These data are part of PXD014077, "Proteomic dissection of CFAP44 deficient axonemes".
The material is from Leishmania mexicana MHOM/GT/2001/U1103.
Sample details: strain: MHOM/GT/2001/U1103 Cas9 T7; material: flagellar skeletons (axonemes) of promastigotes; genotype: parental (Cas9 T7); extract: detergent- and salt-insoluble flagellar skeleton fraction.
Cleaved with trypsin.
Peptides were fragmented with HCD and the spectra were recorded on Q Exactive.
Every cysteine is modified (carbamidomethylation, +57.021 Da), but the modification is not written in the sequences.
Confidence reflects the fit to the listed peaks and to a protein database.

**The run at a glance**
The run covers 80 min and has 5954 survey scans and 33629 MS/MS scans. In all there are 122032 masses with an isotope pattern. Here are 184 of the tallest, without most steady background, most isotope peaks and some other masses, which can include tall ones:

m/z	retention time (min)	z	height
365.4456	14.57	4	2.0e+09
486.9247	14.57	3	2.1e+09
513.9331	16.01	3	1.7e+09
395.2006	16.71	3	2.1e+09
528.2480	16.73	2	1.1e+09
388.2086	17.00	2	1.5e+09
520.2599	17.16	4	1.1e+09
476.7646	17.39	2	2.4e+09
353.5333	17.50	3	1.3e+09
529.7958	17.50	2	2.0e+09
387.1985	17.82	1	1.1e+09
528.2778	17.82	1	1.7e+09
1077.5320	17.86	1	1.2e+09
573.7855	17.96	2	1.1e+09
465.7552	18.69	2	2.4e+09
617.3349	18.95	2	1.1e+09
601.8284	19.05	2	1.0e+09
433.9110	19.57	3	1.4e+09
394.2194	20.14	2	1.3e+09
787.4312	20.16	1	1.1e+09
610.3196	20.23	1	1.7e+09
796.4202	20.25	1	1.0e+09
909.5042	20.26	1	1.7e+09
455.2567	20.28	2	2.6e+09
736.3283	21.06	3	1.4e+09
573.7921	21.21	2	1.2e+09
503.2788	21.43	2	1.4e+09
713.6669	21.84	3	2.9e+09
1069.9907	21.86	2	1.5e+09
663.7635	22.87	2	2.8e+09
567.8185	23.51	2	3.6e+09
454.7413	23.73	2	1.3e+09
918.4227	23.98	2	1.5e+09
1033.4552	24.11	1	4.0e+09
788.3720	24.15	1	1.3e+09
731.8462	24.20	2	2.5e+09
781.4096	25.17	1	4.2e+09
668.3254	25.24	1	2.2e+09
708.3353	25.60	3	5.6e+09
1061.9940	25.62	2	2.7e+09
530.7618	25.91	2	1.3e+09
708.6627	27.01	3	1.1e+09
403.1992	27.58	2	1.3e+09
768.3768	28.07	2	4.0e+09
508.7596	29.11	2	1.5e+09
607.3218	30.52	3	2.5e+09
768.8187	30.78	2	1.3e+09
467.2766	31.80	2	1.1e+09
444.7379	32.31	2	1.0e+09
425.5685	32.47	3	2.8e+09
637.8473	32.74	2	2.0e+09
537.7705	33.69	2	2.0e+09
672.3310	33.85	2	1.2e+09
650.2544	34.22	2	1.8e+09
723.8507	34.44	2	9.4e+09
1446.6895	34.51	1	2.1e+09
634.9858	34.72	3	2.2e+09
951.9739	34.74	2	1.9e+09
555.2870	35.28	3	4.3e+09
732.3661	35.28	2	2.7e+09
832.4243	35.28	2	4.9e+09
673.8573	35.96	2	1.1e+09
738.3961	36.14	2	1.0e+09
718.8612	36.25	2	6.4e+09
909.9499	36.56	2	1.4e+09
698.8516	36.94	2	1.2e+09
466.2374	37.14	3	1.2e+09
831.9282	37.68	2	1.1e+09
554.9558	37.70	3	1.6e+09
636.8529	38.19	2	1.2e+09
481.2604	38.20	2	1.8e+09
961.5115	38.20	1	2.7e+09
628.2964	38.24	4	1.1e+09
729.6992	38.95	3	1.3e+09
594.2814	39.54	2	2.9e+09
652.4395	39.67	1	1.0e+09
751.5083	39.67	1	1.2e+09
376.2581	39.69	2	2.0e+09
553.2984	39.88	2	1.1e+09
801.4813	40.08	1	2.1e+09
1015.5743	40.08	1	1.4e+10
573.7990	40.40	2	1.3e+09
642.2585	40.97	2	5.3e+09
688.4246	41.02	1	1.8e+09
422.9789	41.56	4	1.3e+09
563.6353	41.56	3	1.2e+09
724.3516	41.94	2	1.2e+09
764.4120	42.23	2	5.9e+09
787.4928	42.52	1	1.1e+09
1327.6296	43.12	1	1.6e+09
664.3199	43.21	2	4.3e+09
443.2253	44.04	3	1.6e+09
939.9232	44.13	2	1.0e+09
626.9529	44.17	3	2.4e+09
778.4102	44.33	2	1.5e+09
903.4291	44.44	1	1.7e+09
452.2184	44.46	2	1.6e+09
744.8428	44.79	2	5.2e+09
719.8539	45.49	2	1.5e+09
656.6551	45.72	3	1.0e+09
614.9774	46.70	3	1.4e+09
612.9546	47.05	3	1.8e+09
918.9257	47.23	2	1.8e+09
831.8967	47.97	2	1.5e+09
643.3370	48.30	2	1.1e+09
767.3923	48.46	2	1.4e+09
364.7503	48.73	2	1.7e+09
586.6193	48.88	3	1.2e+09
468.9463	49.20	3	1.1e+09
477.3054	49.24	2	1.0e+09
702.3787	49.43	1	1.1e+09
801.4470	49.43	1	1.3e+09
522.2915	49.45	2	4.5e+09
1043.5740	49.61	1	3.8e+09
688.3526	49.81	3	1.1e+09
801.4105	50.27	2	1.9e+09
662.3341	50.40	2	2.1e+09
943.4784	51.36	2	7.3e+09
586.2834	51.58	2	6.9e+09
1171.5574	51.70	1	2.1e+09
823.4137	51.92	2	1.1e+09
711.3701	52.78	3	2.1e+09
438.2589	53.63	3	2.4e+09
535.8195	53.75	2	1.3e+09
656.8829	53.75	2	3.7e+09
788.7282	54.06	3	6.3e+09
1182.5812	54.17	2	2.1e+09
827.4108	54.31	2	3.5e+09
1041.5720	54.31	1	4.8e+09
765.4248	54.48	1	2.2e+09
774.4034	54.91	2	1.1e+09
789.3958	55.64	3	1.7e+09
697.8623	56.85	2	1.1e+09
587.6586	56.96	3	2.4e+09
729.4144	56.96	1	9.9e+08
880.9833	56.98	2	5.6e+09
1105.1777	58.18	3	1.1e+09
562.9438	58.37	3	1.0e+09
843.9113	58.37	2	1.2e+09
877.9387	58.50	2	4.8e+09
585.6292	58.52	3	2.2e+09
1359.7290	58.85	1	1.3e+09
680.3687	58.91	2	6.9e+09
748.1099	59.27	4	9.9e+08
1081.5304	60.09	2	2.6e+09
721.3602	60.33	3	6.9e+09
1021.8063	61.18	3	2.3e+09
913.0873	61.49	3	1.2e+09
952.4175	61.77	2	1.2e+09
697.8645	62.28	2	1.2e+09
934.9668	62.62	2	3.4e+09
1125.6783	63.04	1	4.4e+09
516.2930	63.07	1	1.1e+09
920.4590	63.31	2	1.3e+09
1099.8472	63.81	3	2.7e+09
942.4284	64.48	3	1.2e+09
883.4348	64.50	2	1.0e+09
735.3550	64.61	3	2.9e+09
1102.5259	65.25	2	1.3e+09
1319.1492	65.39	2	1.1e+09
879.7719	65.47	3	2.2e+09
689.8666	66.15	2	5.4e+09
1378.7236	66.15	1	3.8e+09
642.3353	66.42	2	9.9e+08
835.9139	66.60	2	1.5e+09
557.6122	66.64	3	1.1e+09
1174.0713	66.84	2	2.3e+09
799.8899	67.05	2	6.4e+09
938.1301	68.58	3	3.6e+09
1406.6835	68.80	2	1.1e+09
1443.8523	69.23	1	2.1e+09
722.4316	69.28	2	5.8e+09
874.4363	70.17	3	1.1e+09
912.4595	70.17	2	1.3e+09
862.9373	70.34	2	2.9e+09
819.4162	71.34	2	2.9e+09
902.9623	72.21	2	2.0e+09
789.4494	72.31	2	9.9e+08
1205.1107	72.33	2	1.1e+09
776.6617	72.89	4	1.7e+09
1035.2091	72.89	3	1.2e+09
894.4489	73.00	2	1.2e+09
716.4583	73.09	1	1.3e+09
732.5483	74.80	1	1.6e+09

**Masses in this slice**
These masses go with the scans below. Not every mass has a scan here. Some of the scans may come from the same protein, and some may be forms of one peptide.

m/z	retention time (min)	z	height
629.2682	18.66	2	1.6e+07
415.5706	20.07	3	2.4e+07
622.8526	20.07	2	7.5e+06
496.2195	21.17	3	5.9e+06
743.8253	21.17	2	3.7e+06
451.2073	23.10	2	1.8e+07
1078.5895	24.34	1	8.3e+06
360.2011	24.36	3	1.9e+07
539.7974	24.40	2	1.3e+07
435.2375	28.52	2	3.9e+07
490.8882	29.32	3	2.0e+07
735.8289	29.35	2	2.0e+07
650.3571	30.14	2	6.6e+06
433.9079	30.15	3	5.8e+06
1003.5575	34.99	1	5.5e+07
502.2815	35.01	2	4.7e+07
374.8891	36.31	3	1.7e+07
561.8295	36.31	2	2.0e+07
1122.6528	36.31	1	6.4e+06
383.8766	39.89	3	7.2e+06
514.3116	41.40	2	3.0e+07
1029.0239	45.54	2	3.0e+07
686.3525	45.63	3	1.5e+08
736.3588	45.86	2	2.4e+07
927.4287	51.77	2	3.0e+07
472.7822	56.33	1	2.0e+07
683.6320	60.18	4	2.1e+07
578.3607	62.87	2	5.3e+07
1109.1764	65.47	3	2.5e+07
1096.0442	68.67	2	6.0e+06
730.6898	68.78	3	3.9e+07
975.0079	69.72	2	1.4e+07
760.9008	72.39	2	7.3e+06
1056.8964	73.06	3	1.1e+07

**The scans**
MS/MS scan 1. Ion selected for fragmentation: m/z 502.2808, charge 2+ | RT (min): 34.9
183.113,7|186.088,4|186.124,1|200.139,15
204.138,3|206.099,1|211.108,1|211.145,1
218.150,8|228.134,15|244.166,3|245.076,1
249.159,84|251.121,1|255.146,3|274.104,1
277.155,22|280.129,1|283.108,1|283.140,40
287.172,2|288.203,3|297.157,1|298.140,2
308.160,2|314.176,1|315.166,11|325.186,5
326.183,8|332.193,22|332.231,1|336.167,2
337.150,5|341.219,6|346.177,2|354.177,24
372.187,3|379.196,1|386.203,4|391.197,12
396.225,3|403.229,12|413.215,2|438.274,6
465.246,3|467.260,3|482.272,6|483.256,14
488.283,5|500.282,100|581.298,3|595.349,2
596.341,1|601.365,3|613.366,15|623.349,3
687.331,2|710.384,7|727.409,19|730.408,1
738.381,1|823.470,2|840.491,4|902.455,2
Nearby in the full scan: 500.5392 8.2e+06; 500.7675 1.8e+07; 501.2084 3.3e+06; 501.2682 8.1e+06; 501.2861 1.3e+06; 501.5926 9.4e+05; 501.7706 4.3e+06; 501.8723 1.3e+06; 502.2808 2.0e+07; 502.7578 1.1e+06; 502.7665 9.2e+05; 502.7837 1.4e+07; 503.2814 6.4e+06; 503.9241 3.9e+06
Peptide call: YLNLPANAK
How sure: 99%
Source protein: Elongation of fatty acids protein (LMXM_14_0650, E9APR0)
Matched peaks:
- 186.088: int. AN
- 200.139: y2-H2O
- 211.145: int. LP
- 218.150: y2
- 228.134: int. LN
- 249.159: a2
- 277.155: b2
- 283.140: int. PAN
- 315.166: y3-NH3
- 325.186: int. NLP
- 332.193: y3
- 341.219: int. LNL
- 354.177: int. PANA
- 386.203: y4-NH3
- 391.197: b3
- 396.225: int. NLPA
- 403.229: y4
- 438.274: int. LNLP
- 483.256: y5-NH3
- 500.282: y5
- 596.341: y6-NH3
- 613.366: y6
- 710.384: y7-NH3
- 727.409: y7
- 823.470: y8-NH3
- 840.491: y8
Another precursor seems to contribute: TGDELAELR, 2+, precursor 502.26. Ions: b3 274.104, y2 288.203, y4 488.283, y5 601.365, y6 730.408, y8 902.455

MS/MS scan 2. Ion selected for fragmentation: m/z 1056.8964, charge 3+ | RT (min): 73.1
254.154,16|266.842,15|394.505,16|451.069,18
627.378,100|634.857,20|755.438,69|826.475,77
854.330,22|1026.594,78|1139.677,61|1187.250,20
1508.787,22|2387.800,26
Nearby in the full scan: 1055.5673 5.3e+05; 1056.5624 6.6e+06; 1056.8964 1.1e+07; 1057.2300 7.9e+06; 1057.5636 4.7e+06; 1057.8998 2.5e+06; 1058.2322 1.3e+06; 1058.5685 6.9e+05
Peptide call: AQDEEVGDGTTSVIILTGEILSLAQPLLER isolated at M+1
How sure: 60%
Source protein: T-complex protein 1 subunit gamma (LMXM_23_1220, E9AWE0), if the peptide is right
Matched peaks:
- 627.378: y5
- 755.438: y6
- 826.475: y7
- 1026.594: y9
- 1139.677: y10

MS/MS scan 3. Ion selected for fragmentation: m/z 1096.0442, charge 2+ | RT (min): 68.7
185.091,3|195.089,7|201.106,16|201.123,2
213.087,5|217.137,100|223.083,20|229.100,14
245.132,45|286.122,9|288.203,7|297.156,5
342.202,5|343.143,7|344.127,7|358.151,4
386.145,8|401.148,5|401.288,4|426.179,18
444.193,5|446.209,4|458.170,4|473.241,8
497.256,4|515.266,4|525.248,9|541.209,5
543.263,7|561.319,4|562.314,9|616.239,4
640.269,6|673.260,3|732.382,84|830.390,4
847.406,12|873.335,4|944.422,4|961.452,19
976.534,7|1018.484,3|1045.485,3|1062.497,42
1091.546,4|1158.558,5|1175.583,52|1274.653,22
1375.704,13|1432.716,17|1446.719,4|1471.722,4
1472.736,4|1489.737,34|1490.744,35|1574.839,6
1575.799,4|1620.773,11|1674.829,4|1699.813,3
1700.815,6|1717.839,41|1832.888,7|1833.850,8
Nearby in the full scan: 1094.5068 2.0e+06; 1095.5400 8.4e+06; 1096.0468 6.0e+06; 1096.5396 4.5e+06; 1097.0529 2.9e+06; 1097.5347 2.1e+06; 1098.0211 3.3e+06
Peptide call: MIIDPMGGTVLTNDGNCILR isolated at M+1
How sure: 99%
Source protein: T-complex protein 1 subunit gamma (LMXM_23_1220, E9AWE0)
Matched peaks:
- 185.091: int. DP-CO
- 201.106: int. PM-CO
- 201.123: int. TV
- 213.087: int. DP
- 217.137: a2
- 229.100: int. PM
- 245.132: b2
- 286.122: int. PMG
- 288.203: y2
- 342.202: int. IID
- 343.143: int. PMGG
- 344.127: int. DPM
- 401.148: int. DPMG
- 401.288: y3
- 444.193: int. PMGGT
- 473.241: b4
- 543.263: int. PMGGTV
- 561.319: y4
- 732.382: y6
- 830.390: y7-NH3
- 847.406: y7
- 944.422: y8-NH3
- 961.452: y8
- 1045.485: y9-NH3
- 1062.497: y9
- 1158.558: y10-NH3
- 1175.583: y10
- 1274.653: y11
- 1375.704: y12
- 1432.716: y13
- 1471.722: y14-H2O
- 1472.736: y14-NH3
- 1489.737: y14
- 1490.744: y14 M+1
- 1620.773: y15
- 1699.813: y16-H2O
- 1700.815: y16-NH3
- 1717.839: y16
- 1832.888: y17

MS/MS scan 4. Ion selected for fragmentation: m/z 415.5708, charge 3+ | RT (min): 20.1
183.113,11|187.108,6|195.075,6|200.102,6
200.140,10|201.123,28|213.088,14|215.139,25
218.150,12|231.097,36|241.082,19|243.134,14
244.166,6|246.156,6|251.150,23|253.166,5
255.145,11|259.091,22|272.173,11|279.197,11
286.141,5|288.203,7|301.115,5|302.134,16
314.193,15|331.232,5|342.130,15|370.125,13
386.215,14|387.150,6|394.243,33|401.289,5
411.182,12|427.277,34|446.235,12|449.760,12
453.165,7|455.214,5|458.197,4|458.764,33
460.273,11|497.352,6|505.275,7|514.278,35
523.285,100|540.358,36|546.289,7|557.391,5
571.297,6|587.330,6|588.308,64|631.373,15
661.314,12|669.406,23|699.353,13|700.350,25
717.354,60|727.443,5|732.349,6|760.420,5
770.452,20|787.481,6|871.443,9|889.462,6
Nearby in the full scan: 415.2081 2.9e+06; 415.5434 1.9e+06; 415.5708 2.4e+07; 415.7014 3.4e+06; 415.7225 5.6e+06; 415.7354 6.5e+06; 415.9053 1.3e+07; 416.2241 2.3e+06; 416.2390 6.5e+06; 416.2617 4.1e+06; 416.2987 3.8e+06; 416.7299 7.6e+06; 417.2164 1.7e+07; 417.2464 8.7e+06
Peptide call: AKEETELLRR
How sure: 99%
Source protein: Uncharacterized protein (LMXM_18_1360, E9ARS0)
Matched peaks:
- 183.113: b2-NH3
- 200.140: b2
- 279.197: y4 2+
- 314.193: y2-NH3
- 394.243: y6 2+
- 427.277: y3-NH3
- 449.760: y7-H2O 2+
- 458.764: y7 2+
- 514.278: y8-H2O 2+
- 523.285: y8 2+
- 540.358: y4-NH3
- 557.391: y4
- 587.330: y9 2+
- 669.406: y5-NH3
- 770.452: y6-NH3
- 787.481: y6

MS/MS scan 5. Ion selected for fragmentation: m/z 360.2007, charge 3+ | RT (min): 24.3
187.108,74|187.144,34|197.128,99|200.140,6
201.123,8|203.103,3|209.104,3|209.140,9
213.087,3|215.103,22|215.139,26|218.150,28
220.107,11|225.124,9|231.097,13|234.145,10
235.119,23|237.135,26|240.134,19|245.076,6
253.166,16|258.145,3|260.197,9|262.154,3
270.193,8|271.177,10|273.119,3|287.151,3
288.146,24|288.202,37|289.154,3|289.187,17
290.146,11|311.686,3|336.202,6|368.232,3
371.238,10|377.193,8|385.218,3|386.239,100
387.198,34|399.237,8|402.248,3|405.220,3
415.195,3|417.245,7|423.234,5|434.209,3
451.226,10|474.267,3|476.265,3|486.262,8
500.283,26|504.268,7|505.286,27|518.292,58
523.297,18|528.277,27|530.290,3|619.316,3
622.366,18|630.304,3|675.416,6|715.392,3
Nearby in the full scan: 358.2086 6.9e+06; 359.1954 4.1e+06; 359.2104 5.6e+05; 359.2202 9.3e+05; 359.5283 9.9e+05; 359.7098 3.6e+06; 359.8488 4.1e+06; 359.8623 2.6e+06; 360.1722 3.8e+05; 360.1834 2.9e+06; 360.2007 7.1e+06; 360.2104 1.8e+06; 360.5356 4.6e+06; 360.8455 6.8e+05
Peptide call: EIDVVHPAAK
How sure: 99%
Source protein: T-complex protein 1 subunit gamma (LMXM_23_1220, E9AWE0)
Matched peaks:
- 200.140: y2-H2O
- 201.123: y2-NH3
- 215.139: a2
- 218.150: y2
- 225.124: b2-H2O
- 240.134: int. PAA
- 262.154: y5 2+
- 271.177: y3-H2O
- 289.187: y3
- 311.686: y6 2+
- 336.202: int. VVH
- 377.193: int. HPAA
- 386.239: y4
- 451.226: int. DVVH
- 523.297: y5
- 622.366: y6

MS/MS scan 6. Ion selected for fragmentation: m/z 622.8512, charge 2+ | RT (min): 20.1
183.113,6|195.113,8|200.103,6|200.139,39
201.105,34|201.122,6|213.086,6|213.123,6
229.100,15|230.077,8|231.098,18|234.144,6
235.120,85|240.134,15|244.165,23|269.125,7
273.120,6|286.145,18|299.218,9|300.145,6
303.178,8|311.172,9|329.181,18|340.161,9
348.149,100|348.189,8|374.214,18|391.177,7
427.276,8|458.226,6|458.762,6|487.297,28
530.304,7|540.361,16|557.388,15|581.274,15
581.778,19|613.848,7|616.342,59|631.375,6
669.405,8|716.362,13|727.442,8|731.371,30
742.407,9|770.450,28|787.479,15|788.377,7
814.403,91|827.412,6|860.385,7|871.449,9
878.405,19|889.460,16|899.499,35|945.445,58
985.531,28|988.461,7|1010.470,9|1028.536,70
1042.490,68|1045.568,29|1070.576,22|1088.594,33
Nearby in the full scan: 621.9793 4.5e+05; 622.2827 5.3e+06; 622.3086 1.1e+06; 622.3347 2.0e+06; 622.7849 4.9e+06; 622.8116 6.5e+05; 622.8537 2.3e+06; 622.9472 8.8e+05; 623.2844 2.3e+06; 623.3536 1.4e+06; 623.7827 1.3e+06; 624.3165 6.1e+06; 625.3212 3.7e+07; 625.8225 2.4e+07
Same neutral mass as scan 4, at another charge and at about the same time. Shared peaks include that scan's b2, y4, y6 and y7 2+.
Peptide call: AKEETELLRR
How sure: 99%
Source protein: Uncharacterized protein (LMXM_18_1360, E9ARS0)
Matched peaks:
- 183.113: b2-NH3
- 200.139: b2
- 311.172: b3-H2O
- 329.181: b3
- 427.276: y3-NH3
- 458.226: b4
- 458.762: y7 2+
- 540.361: y4-NH3
- 557.388: y4
- 613.848: precursor-H2O 2+
- 669.405: y5-NH3
- 770.450: y6-NH3
- 787.479: y6
- 899.499: y7-NH3
- 1028.536: y8-NH3
- 1045.568: y8
- 1070.576: b9

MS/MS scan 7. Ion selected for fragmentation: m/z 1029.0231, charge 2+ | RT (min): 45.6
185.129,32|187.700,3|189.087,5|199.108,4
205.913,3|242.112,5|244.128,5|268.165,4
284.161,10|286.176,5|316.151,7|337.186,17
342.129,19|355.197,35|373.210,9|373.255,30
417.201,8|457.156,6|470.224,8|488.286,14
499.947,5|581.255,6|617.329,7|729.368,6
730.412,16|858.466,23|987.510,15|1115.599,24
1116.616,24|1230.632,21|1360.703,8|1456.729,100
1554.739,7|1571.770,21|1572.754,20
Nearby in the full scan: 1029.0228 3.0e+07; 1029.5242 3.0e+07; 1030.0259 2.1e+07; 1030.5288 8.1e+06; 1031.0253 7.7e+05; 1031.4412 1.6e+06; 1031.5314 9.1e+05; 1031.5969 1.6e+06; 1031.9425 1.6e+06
Peptide call: IATSIDPEDKEQLEDVVR
How sure: 99%
Source protein: T-complex protein 1 subunit gamma (LMXM_23_1220, E9AWE0)
Matched peaks:
- 185.129: b2
- 189.087: int. TS
- 244.128: int. DK
- 268.165: b3-H2O
- 286.176: b3
- 316.151: int. SID
- 342.129: int. DPE
- 355.197: b4-H2O
- 373.210: b4
- 373.255: y3
- 417.201: int. TSID
- 457.156: int. DPED
- 470.224: int. PEDK
- 488.286: y4
- 617.329: y5
- 730.412: y6
- 858.466: y7
- 987.510: y8
- 1115.599: y9
- 1230.632: y10
- 1456.729: y12
- 1554.739: y13-NH3
- 1571.770: y13

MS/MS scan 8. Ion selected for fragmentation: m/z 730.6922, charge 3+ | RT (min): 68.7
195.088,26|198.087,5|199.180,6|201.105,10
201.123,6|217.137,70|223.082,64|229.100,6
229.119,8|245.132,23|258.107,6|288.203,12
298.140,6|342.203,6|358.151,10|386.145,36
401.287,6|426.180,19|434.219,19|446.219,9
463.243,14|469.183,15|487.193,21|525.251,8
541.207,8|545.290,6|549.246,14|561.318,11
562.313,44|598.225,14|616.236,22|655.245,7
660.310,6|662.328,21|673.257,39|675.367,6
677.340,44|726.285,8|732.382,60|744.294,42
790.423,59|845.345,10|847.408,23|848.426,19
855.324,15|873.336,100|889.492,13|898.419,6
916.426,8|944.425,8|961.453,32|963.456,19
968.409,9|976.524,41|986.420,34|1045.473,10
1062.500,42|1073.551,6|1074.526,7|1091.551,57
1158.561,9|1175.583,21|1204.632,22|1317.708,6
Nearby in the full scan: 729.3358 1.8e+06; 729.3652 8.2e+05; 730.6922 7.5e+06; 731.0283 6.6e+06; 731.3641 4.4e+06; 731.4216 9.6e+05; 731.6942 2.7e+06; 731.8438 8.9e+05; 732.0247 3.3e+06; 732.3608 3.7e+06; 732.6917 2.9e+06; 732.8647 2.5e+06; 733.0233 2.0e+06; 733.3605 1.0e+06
Peptide call: MIIDPMGGTVLTNDGNCILR
How sure: 90%
Source protein: T-complex protein 1 subunit gamma (LMXM_23_1220, E9AWE0)
Matched peaks:
- 217.137: a2
- 245.132: b2
- 288.203: y2
- 342.203: int. IID
- 401.287: y3
- 561.318: y4
- 675.367: y5
- 732.382: y6
- 847.408: y7
- 898.419: b9-H2O
- 916.426: b9
- 944.425: y8-NH3
- 961.453: y8
- 1045.473: y9-NH3
- 1062.500: y9
- 1158.561: y10-NH3
- 1175.583: y10

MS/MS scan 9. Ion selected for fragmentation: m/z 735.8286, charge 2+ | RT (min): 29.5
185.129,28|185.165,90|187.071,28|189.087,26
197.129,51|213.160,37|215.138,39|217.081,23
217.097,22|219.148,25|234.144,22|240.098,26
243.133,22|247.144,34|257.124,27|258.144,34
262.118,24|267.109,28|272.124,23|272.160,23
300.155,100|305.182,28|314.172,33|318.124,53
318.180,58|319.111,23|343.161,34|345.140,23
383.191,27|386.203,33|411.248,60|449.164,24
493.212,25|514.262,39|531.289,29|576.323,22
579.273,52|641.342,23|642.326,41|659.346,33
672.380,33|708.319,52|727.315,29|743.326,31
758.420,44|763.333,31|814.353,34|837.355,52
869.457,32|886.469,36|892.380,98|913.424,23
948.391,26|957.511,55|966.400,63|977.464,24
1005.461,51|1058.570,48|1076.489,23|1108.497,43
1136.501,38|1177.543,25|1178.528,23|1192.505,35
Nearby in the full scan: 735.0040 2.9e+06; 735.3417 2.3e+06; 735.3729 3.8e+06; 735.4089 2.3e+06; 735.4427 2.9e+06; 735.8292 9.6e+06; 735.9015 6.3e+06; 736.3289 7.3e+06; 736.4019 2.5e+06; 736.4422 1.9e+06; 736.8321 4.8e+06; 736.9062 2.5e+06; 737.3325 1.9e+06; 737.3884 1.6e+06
Peptide call: FNSREEELMCR
How sure: 99%
Source protein: T-complex protein 1 subunit gamma (LMXM_23_1220, E9AWE0)
Matched peaks:
- 262.118: b2
- 318.124: y2-NH3
- 449.164: y3-NH3
- 579.273: y4
- 708.319: y5
- 727.315: precursor-NH3 2+
- 763.333: b6
- 837.355: y6
- 892.380: b7
- 948.391: y7-H2O
- 966.400: y7
- 977.464: a8
- 1005.461: b8
- 1136.501: b9
- 1192.505: y9-NH3
Another precursor seems to contribute: IGELTAQVQQQQK, 2+, precursor 735.90. Ions: b3 300.155, y4 531.289, y5 659.346, y7 886.469, y8 957.511

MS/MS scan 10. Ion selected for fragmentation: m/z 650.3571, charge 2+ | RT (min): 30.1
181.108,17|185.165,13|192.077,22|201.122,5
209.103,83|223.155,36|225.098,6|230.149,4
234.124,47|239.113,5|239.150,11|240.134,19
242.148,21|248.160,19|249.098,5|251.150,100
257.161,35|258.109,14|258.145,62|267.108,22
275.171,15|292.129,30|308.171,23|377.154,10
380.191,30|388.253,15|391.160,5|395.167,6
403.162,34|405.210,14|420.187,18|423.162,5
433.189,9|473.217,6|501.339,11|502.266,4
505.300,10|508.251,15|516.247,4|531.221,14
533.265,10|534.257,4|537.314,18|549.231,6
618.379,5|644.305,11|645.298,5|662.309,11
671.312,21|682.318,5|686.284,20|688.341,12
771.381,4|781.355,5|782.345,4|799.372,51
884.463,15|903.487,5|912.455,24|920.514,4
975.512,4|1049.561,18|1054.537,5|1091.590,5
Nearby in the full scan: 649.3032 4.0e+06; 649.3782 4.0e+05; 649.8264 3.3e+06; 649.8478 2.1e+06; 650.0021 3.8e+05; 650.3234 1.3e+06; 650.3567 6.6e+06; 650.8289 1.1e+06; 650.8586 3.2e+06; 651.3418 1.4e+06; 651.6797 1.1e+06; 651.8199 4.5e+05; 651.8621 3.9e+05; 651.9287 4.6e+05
Peptide call: LHEQYQLIQK
How sure: 99%
Source protein: Uncharacterized protein (LMXM_18_1360, E9ARS0)
Matched peaks:
- 223.155: a2
- 251.150: b2
- 257.161: y2-H2O
- 258.145: y2-NH3
- 275.171: y2
- 377.154: int. HEQ-H2O
- 380.191: b3
- 388.253: y3
- 395.167: int. HEQ
- 405.210: int. YQL
- 420.187: int. QYQ
- 501.339: y4
- 508.251: b4
- 549.231: int. EQYQ
- 671.312: b5
- 771.381: a6
- 781.355: b6-H2O
- 782.345: b6-NH3
- 799.372: b6
- 884.463: a7
- 903.487: y7-NH3
- 912.455: b7
- 920.514: y7
- 1049.561: y8

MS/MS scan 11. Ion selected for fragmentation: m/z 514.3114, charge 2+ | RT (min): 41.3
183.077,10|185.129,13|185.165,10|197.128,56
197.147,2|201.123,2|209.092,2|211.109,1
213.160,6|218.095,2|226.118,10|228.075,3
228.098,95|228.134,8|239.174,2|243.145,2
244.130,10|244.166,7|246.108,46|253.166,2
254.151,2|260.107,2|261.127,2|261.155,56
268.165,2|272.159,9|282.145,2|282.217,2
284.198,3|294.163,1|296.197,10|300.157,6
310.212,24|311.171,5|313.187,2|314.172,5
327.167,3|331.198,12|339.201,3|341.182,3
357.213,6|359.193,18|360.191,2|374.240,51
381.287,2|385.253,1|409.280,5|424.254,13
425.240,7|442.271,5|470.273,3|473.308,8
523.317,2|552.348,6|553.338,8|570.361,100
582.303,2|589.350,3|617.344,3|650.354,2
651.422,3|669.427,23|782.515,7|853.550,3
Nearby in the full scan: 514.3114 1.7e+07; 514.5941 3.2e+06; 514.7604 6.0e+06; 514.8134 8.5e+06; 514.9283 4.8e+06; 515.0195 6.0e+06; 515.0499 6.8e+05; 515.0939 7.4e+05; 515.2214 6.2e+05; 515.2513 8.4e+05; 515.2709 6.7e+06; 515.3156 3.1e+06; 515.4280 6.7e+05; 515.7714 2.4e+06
Peptide call: SSALVPVINK
How sure: 99%
Source protein: Elongation of fatty acids protein (LMXM_14_0650, E9APR0)
Matched peaks:
- 185.129: int. AL
- 185.165: int. LV-CO
- 197.128: int. VP
- 213.160: int. LV
- 228.098: b3-H2O
- 228.134: int. IN
- 243.145: y2-H2O
- 244.130: y2-NH3
- 246.108: b3
- 254.151: int. SAL-H2O
- 261.155: y2
- 272.159: int. SAL
- 284.198: int. ALV
- 296.197: int. VPV
- 310.212: int. LVP
- 331.198: a4
- 341.182: b4-H2O
- 357.213: y3-NH3
- 359.193: b4
- 374.240: y3
- 409.280: int. LVPV
- 424.254: int. PVIN
- 473.308: y4
- 553.338: y5-NH3
- 570.361: y5
- 669.427: y6
- 782.515: y7
- 853.550: y8

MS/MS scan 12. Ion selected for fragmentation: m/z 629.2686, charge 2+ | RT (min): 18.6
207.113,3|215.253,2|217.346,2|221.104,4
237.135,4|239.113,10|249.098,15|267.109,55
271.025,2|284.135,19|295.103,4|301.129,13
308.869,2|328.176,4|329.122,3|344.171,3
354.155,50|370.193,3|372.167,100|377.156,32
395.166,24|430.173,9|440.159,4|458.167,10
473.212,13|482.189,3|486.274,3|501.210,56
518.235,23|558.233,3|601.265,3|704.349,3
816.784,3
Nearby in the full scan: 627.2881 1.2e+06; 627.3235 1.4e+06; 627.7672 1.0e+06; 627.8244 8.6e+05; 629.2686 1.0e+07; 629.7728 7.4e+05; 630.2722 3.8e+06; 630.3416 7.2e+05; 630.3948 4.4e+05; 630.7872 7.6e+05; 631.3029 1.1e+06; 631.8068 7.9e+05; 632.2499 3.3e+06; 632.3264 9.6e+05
Peptide call: unknown

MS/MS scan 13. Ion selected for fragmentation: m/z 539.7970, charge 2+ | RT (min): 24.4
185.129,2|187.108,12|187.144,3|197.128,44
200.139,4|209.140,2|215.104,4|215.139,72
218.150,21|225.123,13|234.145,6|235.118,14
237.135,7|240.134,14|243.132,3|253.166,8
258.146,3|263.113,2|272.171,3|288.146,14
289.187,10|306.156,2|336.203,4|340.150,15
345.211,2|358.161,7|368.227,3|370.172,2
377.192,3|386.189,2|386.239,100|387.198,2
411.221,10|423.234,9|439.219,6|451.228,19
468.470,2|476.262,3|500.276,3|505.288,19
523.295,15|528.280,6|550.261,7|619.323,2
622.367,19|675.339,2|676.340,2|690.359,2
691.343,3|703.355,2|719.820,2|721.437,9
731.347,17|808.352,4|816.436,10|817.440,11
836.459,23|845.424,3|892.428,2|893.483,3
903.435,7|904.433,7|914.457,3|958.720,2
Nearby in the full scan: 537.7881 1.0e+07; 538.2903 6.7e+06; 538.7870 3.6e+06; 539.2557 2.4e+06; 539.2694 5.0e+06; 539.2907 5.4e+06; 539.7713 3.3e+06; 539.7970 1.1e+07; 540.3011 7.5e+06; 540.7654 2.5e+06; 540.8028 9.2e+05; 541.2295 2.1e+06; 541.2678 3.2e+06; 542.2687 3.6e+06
Same neutral mass as scan 5, in a different charge state and at about the same time. Shared peaks include that scan's y2, y3, y4, y5 and y6.
Peptide call: EIDVVHPAAK
How sure: 99%
Source protein: T-complex protein 1 subunit gamma (LMXM_23_1220, E9AWE0)
Matched peaks:
- 187.108: int. DV-CO
- 200.139: y2-H2O
- 209.140: int. VH-CO
- 215.104: int. DV
- 215.139: a2
- 218.150: y2
- 225.123: b2-H2O
- 235.118: int. HP
- 237.135: int. VH
- 240.134: int. PAA
- 243.132: b2
- 289.187: y3
- 306.156: int. HPA
- 336.203: int. VVH
- 340.150: b3-H2O
- 358.161: b3
- 368.227: y4-H2O
- 377.192: int. HPAA
- 386.239: y4
- 439.219: b4-H2O
- 451.228: int. DVVH
- 523.295: y5
- 622.367: y6
- 675.339: b6-H2O
- 721.437: y7
- 836.459: y8

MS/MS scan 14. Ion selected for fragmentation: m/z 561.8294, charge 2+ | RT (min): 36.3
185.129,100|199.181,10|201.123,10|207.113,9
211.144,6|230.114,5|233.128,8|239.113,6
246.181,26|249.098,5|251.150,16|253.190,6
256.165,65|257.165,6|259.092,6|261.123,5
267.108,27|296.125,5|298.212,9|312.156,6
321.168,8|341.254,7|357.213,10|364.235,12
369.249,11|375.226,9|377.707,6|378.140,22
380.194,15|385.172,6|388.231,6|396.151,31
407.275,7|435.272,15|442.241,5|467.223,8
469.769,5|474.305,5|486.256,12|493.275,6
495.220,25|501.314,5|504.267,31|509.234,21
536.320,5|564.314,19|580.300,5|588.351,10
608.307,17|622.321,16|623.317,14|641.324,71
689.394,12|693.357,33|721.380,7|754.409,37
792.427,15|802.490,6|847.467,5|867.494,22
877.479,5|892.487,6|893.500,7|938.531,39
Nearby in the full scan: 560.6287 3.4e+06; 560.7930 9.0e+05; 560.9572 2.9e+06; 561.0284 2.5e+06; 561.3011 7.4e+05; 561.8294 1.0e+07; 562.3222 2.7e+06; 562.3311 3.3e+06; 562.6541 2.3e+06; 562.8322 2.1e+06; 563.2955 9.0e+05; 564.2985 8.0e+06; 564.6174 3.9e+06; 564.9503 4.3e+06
Peptide call: ALALIHEEVK
How sure: 99%
Source protein: Uncharacterized protein (LMXM_18_1360, E9ARS0)
Matched peaks:
- 185.129: b2
- 239.113: int. HE-CO
- 246.181: y2
- 249.098: int. HE-H2O
- 251.150: int. IH
- 256.165: b3
- 259.092: int. EE
- 267.108: int. HE
- 298.212: int. LAL
- 321.168: y5 2+
- 341.254: a4
- 357.213: y3-H2O
- 364.235: int. LIH
- 369.249: b4
- 375.226: y3
- 377.707: y6 2+
- 378.140: int. HEE-H2O
- 380.194: int. IHE
- 396.151: int. HEE
- 435.272: int. ALIH
- 469.769: y8 2+
- 486.256: y4-H2O
- 493.275: int. LIHE
- 495.220: int. HEEV
- 504.267: y4
- 509.234: int. IHEE
- 623.317: y5-H2O
- 641.324: y5
- 754.409: y6
- 867.494: y7
- 877.479: b8
- 938.531: y8

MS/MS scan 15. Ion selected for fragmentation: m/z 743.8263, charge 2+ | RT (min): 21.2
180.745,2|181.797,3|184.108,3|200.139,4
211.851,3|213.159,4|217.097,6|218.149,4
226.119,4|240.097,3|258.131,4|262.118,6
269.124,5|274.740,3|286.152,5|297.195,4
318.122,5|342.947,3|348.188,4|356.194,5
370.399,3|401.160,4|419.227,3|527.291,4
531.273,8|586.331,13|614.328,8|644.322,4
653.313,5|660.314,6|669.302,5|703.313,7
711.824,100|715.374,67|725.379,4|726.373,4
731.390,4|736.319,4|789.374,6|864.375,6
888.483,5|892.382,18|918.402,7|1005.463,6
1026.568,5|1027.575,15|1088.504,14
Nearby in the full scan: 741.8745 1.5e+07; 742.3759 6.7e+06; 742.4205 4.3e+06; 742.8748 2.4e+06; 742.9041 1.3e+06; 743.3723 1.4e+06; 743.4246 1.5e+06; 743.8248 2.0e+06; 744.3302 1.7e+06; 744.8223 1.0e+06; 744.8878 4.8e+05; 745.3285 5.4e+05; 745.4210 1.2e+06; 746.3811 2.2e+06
Compared with scan 9, this peptide measures about 16.00 Da heavier. Recurring here: scan 9's b2, b7 and b8.
Peptide call: FNSREEELM(+15.99)CR
How sure: 90%
Source protein: T-complex protein 1 subunit gamma (LMXM_23_1220, E9AWE0)
Matched peaks:
- 262.118: b2
- 318.122: y2-NH3
- 531.273: y4-CH4SO
- 660.314: y5-CH4SO
- 711.824: precursor-CH4SO 2+
- 892.382: b7
- 918.402: y7-CH4SO
- 1005.463: b8
- 1088.504: b9-CH4SO

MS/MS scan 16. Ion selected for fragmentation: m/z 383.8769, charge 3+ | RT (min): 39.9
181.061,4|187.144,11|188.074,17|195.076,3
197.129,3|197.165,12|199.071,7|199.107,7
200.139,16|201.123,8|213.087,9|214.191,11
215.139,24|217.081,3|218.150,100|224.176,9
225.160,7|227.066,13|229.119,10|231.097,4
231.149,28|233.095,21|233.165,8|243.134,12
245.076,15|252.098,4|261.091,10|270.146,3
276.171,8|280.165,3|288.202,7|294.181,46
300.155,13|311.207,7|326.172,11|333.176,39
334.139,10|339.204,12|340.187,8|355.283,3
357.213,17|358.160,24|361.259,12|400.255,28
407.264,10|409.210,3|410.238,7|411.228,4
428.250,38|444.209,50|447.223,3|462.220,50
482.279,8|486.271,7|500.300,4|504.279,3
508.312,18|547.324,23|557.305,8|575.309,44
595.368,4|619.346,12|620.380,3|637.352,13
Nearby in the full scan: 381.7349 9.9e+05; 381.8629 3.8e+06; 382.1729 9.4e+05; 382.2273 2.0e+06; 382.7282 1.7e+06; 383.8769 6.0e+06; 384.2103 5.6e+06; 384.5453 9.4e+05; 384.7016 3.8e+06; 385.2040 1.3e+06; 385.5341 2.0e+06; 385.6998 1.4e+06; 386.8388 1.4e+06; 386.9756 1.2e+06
Peptide call: KLDAFLEDAK
How sure: 99%
Source protein: Uncharacterized protein (LMXM_18_1360, E9ARS0)
Matched peaks:
- 200.139: y2-H2O
- 201.123: y2-NH3
- 214.191: a2
- 215.139: int. LE-CO
- 217.081: int. ED-CO
- 218.150: y2
- 224.176: b2-H2O
- 225.160: b2-NH3
- 227.066: int. ED-H2O
- 229.119: int. LD
- 243.134: int. LE
- 245.076: int. ED
- 300.155: int. LDA
- 333.176: y3
- 334.139: int. DAF
- 339.204: b3-H2O
- 340.187: b3-NH3
- 357.213: b3
- 358.160: int. LED
- 400.255: a4
- 410.238: b4-H2O
- 411.228: b4-NH3
- 428.250: b4
- 444.209: y4-H2O
- 447.223: int. LDAF
- 462.220: y4
- 557.305: b5-H2O
- 575.309: precursor 2+

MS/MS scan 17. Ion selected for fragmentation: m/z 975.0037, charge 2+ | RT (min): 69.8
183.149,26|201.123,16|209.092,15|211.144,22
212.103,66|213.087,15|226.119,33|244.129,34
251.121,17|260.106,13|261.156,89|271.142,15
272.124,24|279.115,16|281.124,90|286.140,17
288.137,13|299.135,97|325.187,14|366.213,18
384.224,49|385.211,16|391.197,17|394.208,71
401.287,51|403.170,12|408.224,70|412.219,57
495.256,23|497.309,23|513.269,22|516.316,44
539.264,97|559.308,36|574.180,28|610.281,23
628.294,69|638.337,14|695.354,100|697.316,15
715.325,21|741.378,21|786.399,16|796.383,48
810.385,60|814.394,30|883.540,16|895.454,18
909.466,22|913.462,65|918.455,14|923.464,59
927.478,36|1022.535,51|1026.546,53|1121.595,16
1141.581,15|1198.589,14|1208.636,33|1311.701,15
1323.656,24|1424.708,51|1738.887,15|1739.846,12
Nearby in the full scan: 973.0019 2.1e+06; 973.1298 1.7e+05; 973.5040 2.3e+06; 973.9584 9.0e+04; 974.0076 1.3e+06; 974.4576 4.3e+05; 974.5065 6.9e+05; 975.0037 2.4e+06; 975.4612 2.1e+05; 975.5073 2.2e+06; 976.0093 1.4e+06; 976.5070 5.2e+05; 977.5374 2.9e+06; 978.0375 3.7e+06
Peptide call: IPGGSITDSVVLDGVMFNK
How sure: 99%
Source protein: T-complex protein 1 subunit gamma (LMXM_23_1220, E9AWE0)
Matched peaks:
- 183.149: a2
- 201.123: int. SI
- 211.144: b2
- 212.103: int. PGG
- 244.129: y2-NH3
- 251.121: int. MF-CO
- 261.156: y2
- 272.124: int. DGV
- 279.115: int. MF
- 286.140: int. LDG
- 288.137: int. GVM
- 299.135: int. PGGS
- 325.187: b4
- 384.224: a5
- 385.211: int. VLDG
- 391.197: y3-NH3
- 394.208: b5-H2O
- 408.224: y3
- 412.219: b5
- 513.269: int. PGGSIT
- 539.264: y4
- 638.337: y5
- 695.354: y6
- 741.378: b8
- 810.385: y7
- 909.466: b10-H2O
- 918.455: y18 2+
- 923.464: y8
- 927.478: b10
- 1022.535: y9
- 1026.546: b11
- 1121.595: y10
- 1208.636: y11
- 1323.656: y12
- 1424.708: y13

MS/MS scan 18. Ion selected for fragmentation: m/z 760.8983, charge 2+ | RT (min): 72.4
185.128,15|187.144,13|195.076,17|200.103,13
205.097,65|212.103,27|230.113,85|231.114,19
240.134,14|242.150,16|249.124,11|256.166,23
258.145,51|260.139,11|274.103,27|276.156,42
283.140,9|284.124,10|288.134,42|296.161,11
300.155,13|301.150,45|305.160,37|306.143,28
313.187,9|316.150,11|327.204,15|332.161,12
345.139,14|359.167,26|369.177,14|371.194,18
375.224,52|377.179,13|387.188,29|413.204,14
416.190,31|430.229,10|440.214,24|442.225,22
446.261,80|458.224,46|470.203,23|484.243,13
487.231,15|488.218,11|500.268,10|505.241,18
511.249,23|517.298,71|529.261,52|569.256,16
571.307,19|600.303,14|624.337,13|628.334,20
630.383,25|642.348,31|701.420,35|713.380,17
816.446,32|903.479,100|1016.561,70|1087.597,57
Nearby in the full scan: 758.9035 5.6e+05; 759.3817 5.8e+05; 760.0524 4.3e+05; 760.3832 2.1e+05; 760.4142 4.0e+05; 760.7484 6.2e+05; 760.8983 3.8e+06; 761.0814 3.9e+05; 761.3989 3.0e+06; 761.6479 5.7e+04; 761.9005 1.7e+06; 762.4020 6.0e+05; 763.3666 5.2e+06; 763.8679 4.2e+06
Peptide call: GFTQALSDALAAVEK
How sure: 99%
Source protein: T-complex protein 1 subunit gamma (LMXM_23_1220, E9AWE0)
Matched peaks:
- 185.128: int. AL
- 200.103: int. QA
- 205.097: b2
- 212.103: int. TQ-H2O
- 230.113: int. TQ
- 231.114: int. FT-H2O
- 242.150: int. AAV
- 249.124: int. FT
- 256.166: int. ALA
- 258.145: y2-H2O
- 274.103: int. SDA
- 276.156: y2
- 283.140: int. TQA-H2O
- 288.134: b3-H2O
- 300.155: int. DAL
- 301.150: int. TQA
- 306.143: b3
- 313.187: int. QAL
- 316.150: int. LSD
- 327.204: int. ALAA
- 371.194: int. DALA
- 375.224: y3
- 377.179: int. FTQ
- 387.188: int. ALSD
- 416.190: b4-H2O
- 446.261: y4
- 487.231: b5-H2O
- 488.218: b5-NH3
- 500.268: y5-NH3
- 505.241: b5
- 517.298: y5
- 630.383: y6
- 701.420: y7
- 816.446: y8
- 903.479: y9
- 1016.561: y10
- 1087.597: y11

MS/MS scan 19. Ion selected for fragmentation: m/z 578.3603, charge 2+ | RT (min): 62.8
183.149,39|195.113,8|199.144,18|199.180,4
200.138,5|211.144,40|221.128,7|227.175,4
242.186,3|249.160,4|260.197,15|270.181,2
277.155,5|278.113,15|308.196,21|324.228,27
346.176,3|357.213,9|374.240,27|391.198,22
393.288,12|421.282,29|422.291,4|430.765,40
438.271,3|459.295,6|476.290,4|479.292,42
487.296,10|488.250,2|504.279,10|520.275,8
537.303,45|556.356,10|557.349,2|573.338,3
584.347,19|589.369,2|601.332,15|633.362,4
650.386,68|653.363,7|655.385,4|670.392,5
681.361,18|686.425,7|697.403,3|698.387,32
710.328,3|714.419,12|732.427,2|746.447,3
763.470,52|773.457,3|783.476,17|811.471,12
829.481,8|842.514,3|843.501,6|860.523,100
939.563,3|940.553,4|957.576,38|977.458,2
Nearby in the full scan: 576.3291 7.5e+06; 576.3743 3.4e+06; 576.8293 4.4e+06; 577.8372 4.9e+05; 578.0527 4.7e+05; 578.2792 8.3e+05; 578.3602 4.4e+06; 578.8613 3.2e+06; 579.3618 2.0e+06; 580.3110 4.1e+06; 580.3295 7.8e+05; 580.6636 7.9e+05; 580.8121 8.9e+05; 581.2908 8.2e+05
Peptide call: VVPPLLYNLK
How sure: 99%
Source protein: Elongation of fatty acids protein (LMXM_14_0650, E9APR0)
Matched peaks:
- 183.149: int. PL-CO
- 195.113: int. PP
- 199.144: b2
- 199.180: int. LL-CO
- 211.144: int. PL
- 227.175: int. LL
- 242.186: y2-H2O
- 249.160: int. LY-CO
- 260.197: y2
- 277.155: int. LY
- 278.113: int. YN
- 308.196: int. PPL
- 324.228: int. PLL
- 357.213: y3-NH3
- 374.240: y3
- 391.198: int. LYN
- 421.282: int. PPLL
- 430.765: y7 2+
- 479.292: y8 2+
- 504.279: int. LLYN
- 520.275: y4-NH3
- 537.303: y4
- 584.347: int. PPLLY
- 601.332: int. PLLYN
- 633.362: y5-NH3
- 650.386: y5
- 698.387: int. PPLLYN
- 714.419: int. PLLYNL
- 746.447: y6-NH3
- 763.470: y6
- 843.501: y7-NH3
- 860.523: y7
- 940.553: y8-NH3
- 957.576: y8

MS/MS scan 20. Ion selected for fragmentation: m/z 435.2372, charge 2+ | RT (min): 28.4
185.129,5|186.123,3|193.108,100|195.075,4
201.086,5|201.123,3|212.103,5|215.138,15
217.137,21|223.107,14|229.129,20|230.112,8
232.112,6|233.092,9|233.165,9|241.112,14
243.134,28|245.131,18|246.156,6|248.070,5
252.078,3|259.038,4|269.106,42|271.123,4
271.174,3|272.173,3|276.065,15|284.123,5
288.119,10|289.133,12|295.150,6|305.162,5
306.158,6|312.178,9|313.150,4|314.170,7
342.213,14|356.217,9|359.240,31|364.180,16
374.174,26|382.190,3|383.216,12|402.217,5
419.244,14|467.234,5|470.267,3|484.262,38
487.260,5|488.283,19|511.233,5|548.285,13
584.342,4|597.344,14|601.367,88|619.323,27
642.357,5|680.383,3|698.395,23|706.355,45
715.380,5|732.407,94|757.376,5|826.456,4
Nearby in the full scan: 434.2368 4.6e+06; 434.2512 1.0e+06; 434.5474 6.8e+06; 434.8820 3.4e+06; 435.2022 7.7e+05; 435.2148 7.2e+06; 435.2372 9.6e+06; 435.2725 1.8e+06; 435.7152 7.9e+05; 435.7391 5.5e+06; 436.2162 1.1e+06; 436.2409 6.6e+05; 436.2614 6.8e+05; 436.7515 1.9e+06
Peptide call: HMLELAR
How sure: 99%
Source protein: T-complex protein 1 subunit gamma (LMXM_23_1220, E9AWE0)
Matched peaks:
- 229.129: y2-NH3
- 241.112: a2
- 246.156: y2
- 269.106: b2
- 314.170: int. ELA
- 342.213: y3-NH3
- 356.217: int. LEL
- 359.240: y3
- 364.180: b3-H2O
- 374.174: int. MLE
- 382.190: b3
- 470.267: y4-H2O
- 487.260: int. MLEL
- 488.283: y4
- 511.233: b4
- 584.342: y5-NH3
- 601.367: y5
- 715.380: y6-NH3
- 732.407: y6

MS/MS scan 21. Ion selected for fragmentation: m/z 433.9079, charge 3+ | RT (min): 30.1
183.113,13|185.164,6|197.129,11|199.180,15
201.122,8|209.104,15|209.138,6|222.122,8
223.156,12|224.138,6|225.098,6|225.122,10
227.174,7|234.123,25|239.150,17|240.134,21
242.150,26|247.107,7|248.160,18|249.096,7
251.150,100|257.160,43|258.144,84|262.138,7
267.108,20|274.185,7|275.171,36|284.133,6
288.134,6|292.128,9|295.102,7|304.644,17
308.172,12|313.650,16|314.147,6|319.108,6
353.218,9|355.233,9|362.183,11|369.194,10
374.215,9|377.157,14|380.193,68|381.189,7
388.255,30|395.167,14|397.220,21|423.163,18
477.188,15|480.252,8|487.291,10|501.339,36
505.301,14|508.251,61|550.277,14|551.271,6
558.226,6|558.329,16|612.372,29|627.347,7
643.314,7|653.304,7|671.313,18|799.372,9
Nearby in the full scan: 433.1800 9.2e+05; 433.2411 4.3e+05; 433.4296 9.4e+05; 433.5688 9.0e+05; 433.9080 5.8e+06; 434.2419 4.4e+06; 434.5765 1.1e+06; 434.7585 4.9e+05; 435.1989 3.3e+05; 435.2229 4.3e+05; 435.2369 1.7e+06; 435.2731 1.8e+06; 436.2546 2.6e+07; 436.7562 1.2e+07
The same neutral mass as scan 10, at another charge and at about the same time. Recurring here: scan 10's b2, b3, b4, b5, b6, y2, y3 and y4.
Peptide call: LHEQYQLIQK
How sure: 99%
Source protein: Uncharacterized protein (LMXM_18_1360, E9ARS0)
Matched peaks:
- 199.180: int. LI-CO
- 223.156: a2
- 227.174: int. LI
- 242.150: int. QL
- 249.096: int. HE-H2O
- 251.150: b2
- 257.160: y2-H2O
- 258.144: y2-NH3
- 267.108: int. HE
- 275.171: y2
- 292.128: int. QY
- 355.233: int. QLI
- 362.183: b3-H2O
- 377.157: int. HEQ-H2O
- 380.193: b3
- 388.255: y3
- 395.167: int. HEQ
- 501.339: y4
- 508.251: b4
- 558.226: int. HEQY
- 612.372: y5-NH3
- 653.304: b5-H2O
- 671.313: b5
- 799.372: b6

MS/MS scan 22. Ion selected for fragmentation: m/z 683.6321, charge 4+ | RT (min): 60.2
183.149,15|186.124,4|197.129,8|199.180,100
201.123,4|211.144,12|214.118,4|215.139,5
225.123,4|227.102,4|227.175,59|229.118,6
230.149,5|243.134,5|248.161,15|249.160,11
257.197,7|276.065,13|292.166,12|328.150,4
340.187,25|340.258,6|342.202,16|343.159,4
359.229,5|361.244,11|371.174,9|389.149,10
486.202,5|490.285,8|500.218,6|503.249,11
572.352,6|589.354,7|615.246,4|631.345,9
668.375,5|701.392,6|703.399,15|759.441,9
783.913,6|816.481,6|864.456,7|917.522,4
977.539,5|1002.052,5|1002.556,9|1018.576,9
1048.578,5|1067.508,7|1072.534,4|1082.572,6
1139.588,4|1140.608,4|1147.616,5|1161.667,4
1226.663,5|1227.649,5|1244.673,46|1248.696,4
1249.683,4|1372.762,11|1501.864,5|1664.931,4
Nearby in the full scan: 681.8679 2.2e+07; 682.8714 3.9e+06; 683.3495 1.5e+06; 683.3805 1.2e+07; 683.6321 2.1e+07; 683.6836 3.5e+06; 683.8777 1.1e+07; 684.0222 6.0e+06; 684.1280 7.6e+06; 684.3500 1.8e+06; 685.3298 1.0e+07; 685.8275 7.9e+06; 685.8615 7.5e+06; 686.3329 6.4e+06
Peptide call: ILLLDCPLEYKKPETTINVELTK isolated at M+1
How sure: 99%
Source protein: T-complex protein 1 subunit gamma (LMXM_23_1220, E9AWE0)
Matched peaks:
- 183.149: int. PL-CO
- 186.124: int. NV-CO
- 197.129: int. TI-H2O
- 199.180: a2
- 201.123: int. LD-CO
- 211.144: int. PL
- 214.118: int. NV
- 215.139: int. TI
- 225.123: int. LE-H2O
- 227.102: int. PE
- 227.175: b2
- 229.118: int. LD
- 230.149: y2-H2O
- 243.134: int. LE
- 248.161: y2
- 257.197: int. KK
- 276.065: int. DC
- 292.166: int. YK
- 328.150: int. PET
- 340.187: int. PLE
- 340.258: b3
- 342.202: int. LLD
- 343.159: int. NVE
- 361.244: y3
- 371.174: int. CPL
- 389.149: int. LDC
- 486.202: int. LDCP
- 490.285: y4
- 500.218: int. CPLE
- 503.249: int. PLEY
- 589.354: y5
- 631.345: int. PLEYK
- 668.375: y17 3+
- 703.399: y6
- 759.441: int. PLEYKK
- 816.481: y7
- 917.522: y8
- 1002.052: y17 2+
- 1002.556: y17 2+ M+1
- 1018.576: y9
- 1139.588: y19 2+
- 1147.616: y10
- 1226.663: y11-H2O
- 1227.649: y11-NH3
- 1244.673: y11
- 1372.762: y12

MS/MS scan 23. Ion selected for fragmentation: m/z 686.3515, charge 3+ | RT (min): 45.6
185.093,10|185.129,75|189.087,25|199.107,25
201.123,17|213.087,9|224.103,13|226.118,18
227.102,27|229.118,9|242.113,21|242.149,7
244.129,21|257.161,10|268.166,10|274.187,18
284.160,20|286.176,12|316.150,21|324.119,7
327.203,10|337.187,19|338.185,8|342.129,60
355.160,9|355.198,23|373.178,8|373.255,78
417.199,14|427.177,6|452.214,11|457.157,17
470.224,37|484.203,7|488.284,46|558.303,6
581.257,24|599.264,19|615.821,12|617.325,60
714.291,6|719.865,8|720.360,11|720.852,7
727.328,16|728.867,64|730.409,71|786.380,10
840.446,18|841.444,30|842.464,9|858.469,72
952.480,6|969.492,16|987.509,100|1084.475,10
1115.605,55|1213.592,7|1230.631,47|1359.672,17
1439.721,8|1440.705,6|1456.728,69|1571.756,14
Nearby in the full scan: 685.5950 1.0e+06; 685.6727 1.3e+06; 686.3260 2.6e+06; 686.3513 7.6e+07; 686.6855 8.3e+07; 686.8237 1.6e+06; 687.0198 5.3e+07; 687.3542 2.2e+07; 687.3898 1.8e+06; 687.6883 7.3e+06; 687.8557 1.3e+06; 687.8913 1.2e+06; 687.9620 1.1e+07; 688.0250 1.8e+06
The same neutral mass as scan 7, at another charge and at about the same time. The peaks in common include that scan's y5, y6, y7, y8, y9, y10, y12 and y13.
Peptide call: IATSIDPEDKEQLEDVVR
How sure: 99%
Source protein: T-complex protein 1 subunit gamma (LMXM_23_1220, E9AWE0)
Matched peaks:
- 185.093: int. DP-CO
- 185.129: b2
- 189.087: int. TS
- 199.107: int. PE-CO
- 201.123: int. SI
- 213.087: int. DP
- 227.102: int. PE
- 229.118: int. ID
- 242.149: int. QL
- 244.129: int. DK
- 257.161: y2-NH3
- 268.166: b3-H2O
- 274.187: y2
- 286.176: b3
- 316.150: int. SID
- 324.119: int. DPE-H2O
- 342.129: int. DPE
- 355.198: b4-H2O
- 373.255: y3
- 417.199: int. TSID
- 457.157: int. DPED
- 470.224: int. PEDK
- 488.284: y4
- 558.303: y9 2+
- 599.264: int. PEDKE
- 615.821: y10 2+
- 617.325: y5
- 719.865: y12-H2O 2+
- 720.360: y12-NH3 2+
- 727.328: int. PEDKEQ
- 728.867: y12 2+
- 730.409: y6
- 786.380: y13 2+
- 841.444: y7-NH3
- 858.469: y7
- 969.492: y8-H2O
- 987.509: y8
- 1115.605: y9
- 1230.631: y10
- 1359.672: y11
- 1456.728: y12
- 1571.756: y13

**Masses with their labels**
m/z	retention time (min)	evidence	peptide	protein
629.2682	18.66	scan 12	unassigned	-
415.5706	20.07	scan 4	AKEETELLRR	Uncharacterized protein (E9ARS0)
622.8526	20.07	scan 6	AKEETELLRR	Uncharacterized protein (E9ARS0)
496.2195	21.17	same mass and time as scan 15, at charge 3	FNSREEELM(+15.99)CR	T-complex protein 1 subunit gamma (E9AWE0)
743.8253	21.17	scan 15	FNSREEELM(+15.99)CR	T-complex protein 1 subunit gamma (E9AWE0)
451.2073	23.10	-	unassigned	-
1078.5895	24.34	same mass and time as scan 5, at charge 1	EIDVVHPAAK	T-complex protein 1 subunit gamma (E9AWE0)
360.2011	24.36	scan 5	EIDVVHPAAK	T-complex protein 1 subunit gamma (E9AWE0)
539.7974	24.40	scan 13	EIDVVHPAAK	T-complex protein 1 subunit gamma (E9AWE0)
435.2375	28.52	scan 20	HMLELAR	T-complex protein 1 subunit gamma (E9AWE0)
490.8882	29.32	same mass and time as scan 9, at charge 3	FNSREEELMCR	T-complex protein 1 subunit gamma (E9AWE0)
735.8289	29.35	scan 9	FNSREEELMCR	T-complex protein 1 subunit gamma (E9AWE0)
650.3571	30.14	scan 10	LHEQYQLIQK	Uncharacterized protein (E9ARS0)
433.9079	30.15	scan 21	LHEQYQLIQK	Uncharacterized protein (E9ARS0)
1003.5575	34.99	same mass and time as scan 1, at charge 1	YLNLPANAK	Elongation of fatty acids protein (E9APR0)
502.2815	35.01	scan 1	YLNLPANAK	Elongation of fatty acids protein (E9APR0)
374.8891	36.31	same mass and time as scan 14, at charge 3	ALALIHEEVK	Uncharacterized protein (E9ARS0)
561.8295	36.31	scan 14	ALALIHEEVK	Uncharacterized protein (E9ARS0)
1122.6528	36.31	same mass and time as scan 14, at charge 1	ALALIHEEVK	Uncharacterized protein (E9ARS0)
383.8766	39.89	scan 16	KLDAFLEDAK	Uncharacterized protein (E9ARS0)
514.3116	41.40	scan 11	SSALVPVINK	Elongation of fatty acids protein (E9APR0)
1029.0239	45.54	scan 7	IATSIDPEDKEQLEDVVR	T-complex protein 1 subunit gamma (E9AWE0)
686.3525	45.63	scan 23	IATSIDPEDKEQLEDVVR	T-complex protein 1 subunit gamma (E9AWE0)
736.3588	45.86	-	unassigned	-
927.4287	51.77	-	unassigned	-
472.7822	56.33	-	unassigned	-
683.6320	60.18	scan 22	ILLLDCPLEYKKPETTINVELTK isolated at M+1	T-complex protein 1 subunit gamma (E9AWE0)
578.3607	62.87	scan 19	VVPPLLYNLK	Elongation of fatty acids protein (E9APR0)
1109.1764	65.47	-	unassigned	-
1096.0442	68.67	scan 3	MIIDPMGGTVLTNDGNCILR isolated at M+1	T-complex protein 1 subunit gamma (E9AWE0)
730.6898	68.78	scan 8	MIIDPMGGTVLTNDGNCILR	T-complex protein 1 subunit gamma (E9AWE0)
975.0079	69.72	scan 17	IPGGSITDSVVLDGVMFNK	T-complex protein 1 subunit gamma (E9AWE0)
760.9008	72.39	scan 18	GFTQALSDALAAVEK	T-complex protein 1 subunit gamma (E9AWE0)
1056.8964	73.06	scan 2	AQDEEVGDGTTSVIILTGEILSLAQPLLER isolated at M+1 (uncertain)	T-complex protein 1 subunit gamma (E9AWE0), if the peptide is right

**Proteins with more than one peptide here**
- Scans 1, 11 and 19: 3 peptides of Elongation of fatty acids protein (LMXM_14_0650, E9APR0). These scans cover residues 49-67 and 87-96 of its 285 residues.
- Scans 3, 5, 7, 8, 9, 13, 15, 17, 18, 20, 22 and 23: 8 peptides of T-complex protein 1 subunit gamma (LMXM_23_1220, E9AWE0). These scans cover residues 49-85, 125-157, 164-174, 206-224 and 240-262 of its 551 residues. Scan 2 may belong here too.
- Scans 4, 6, 10, 14, 16 and 21: 4 peptides of Uncharacterized protein (LMXM_18_1360, E9ARS0). These scans cover residues 690-699, 732-741, 794-803 and 811-820 of its 961 residues.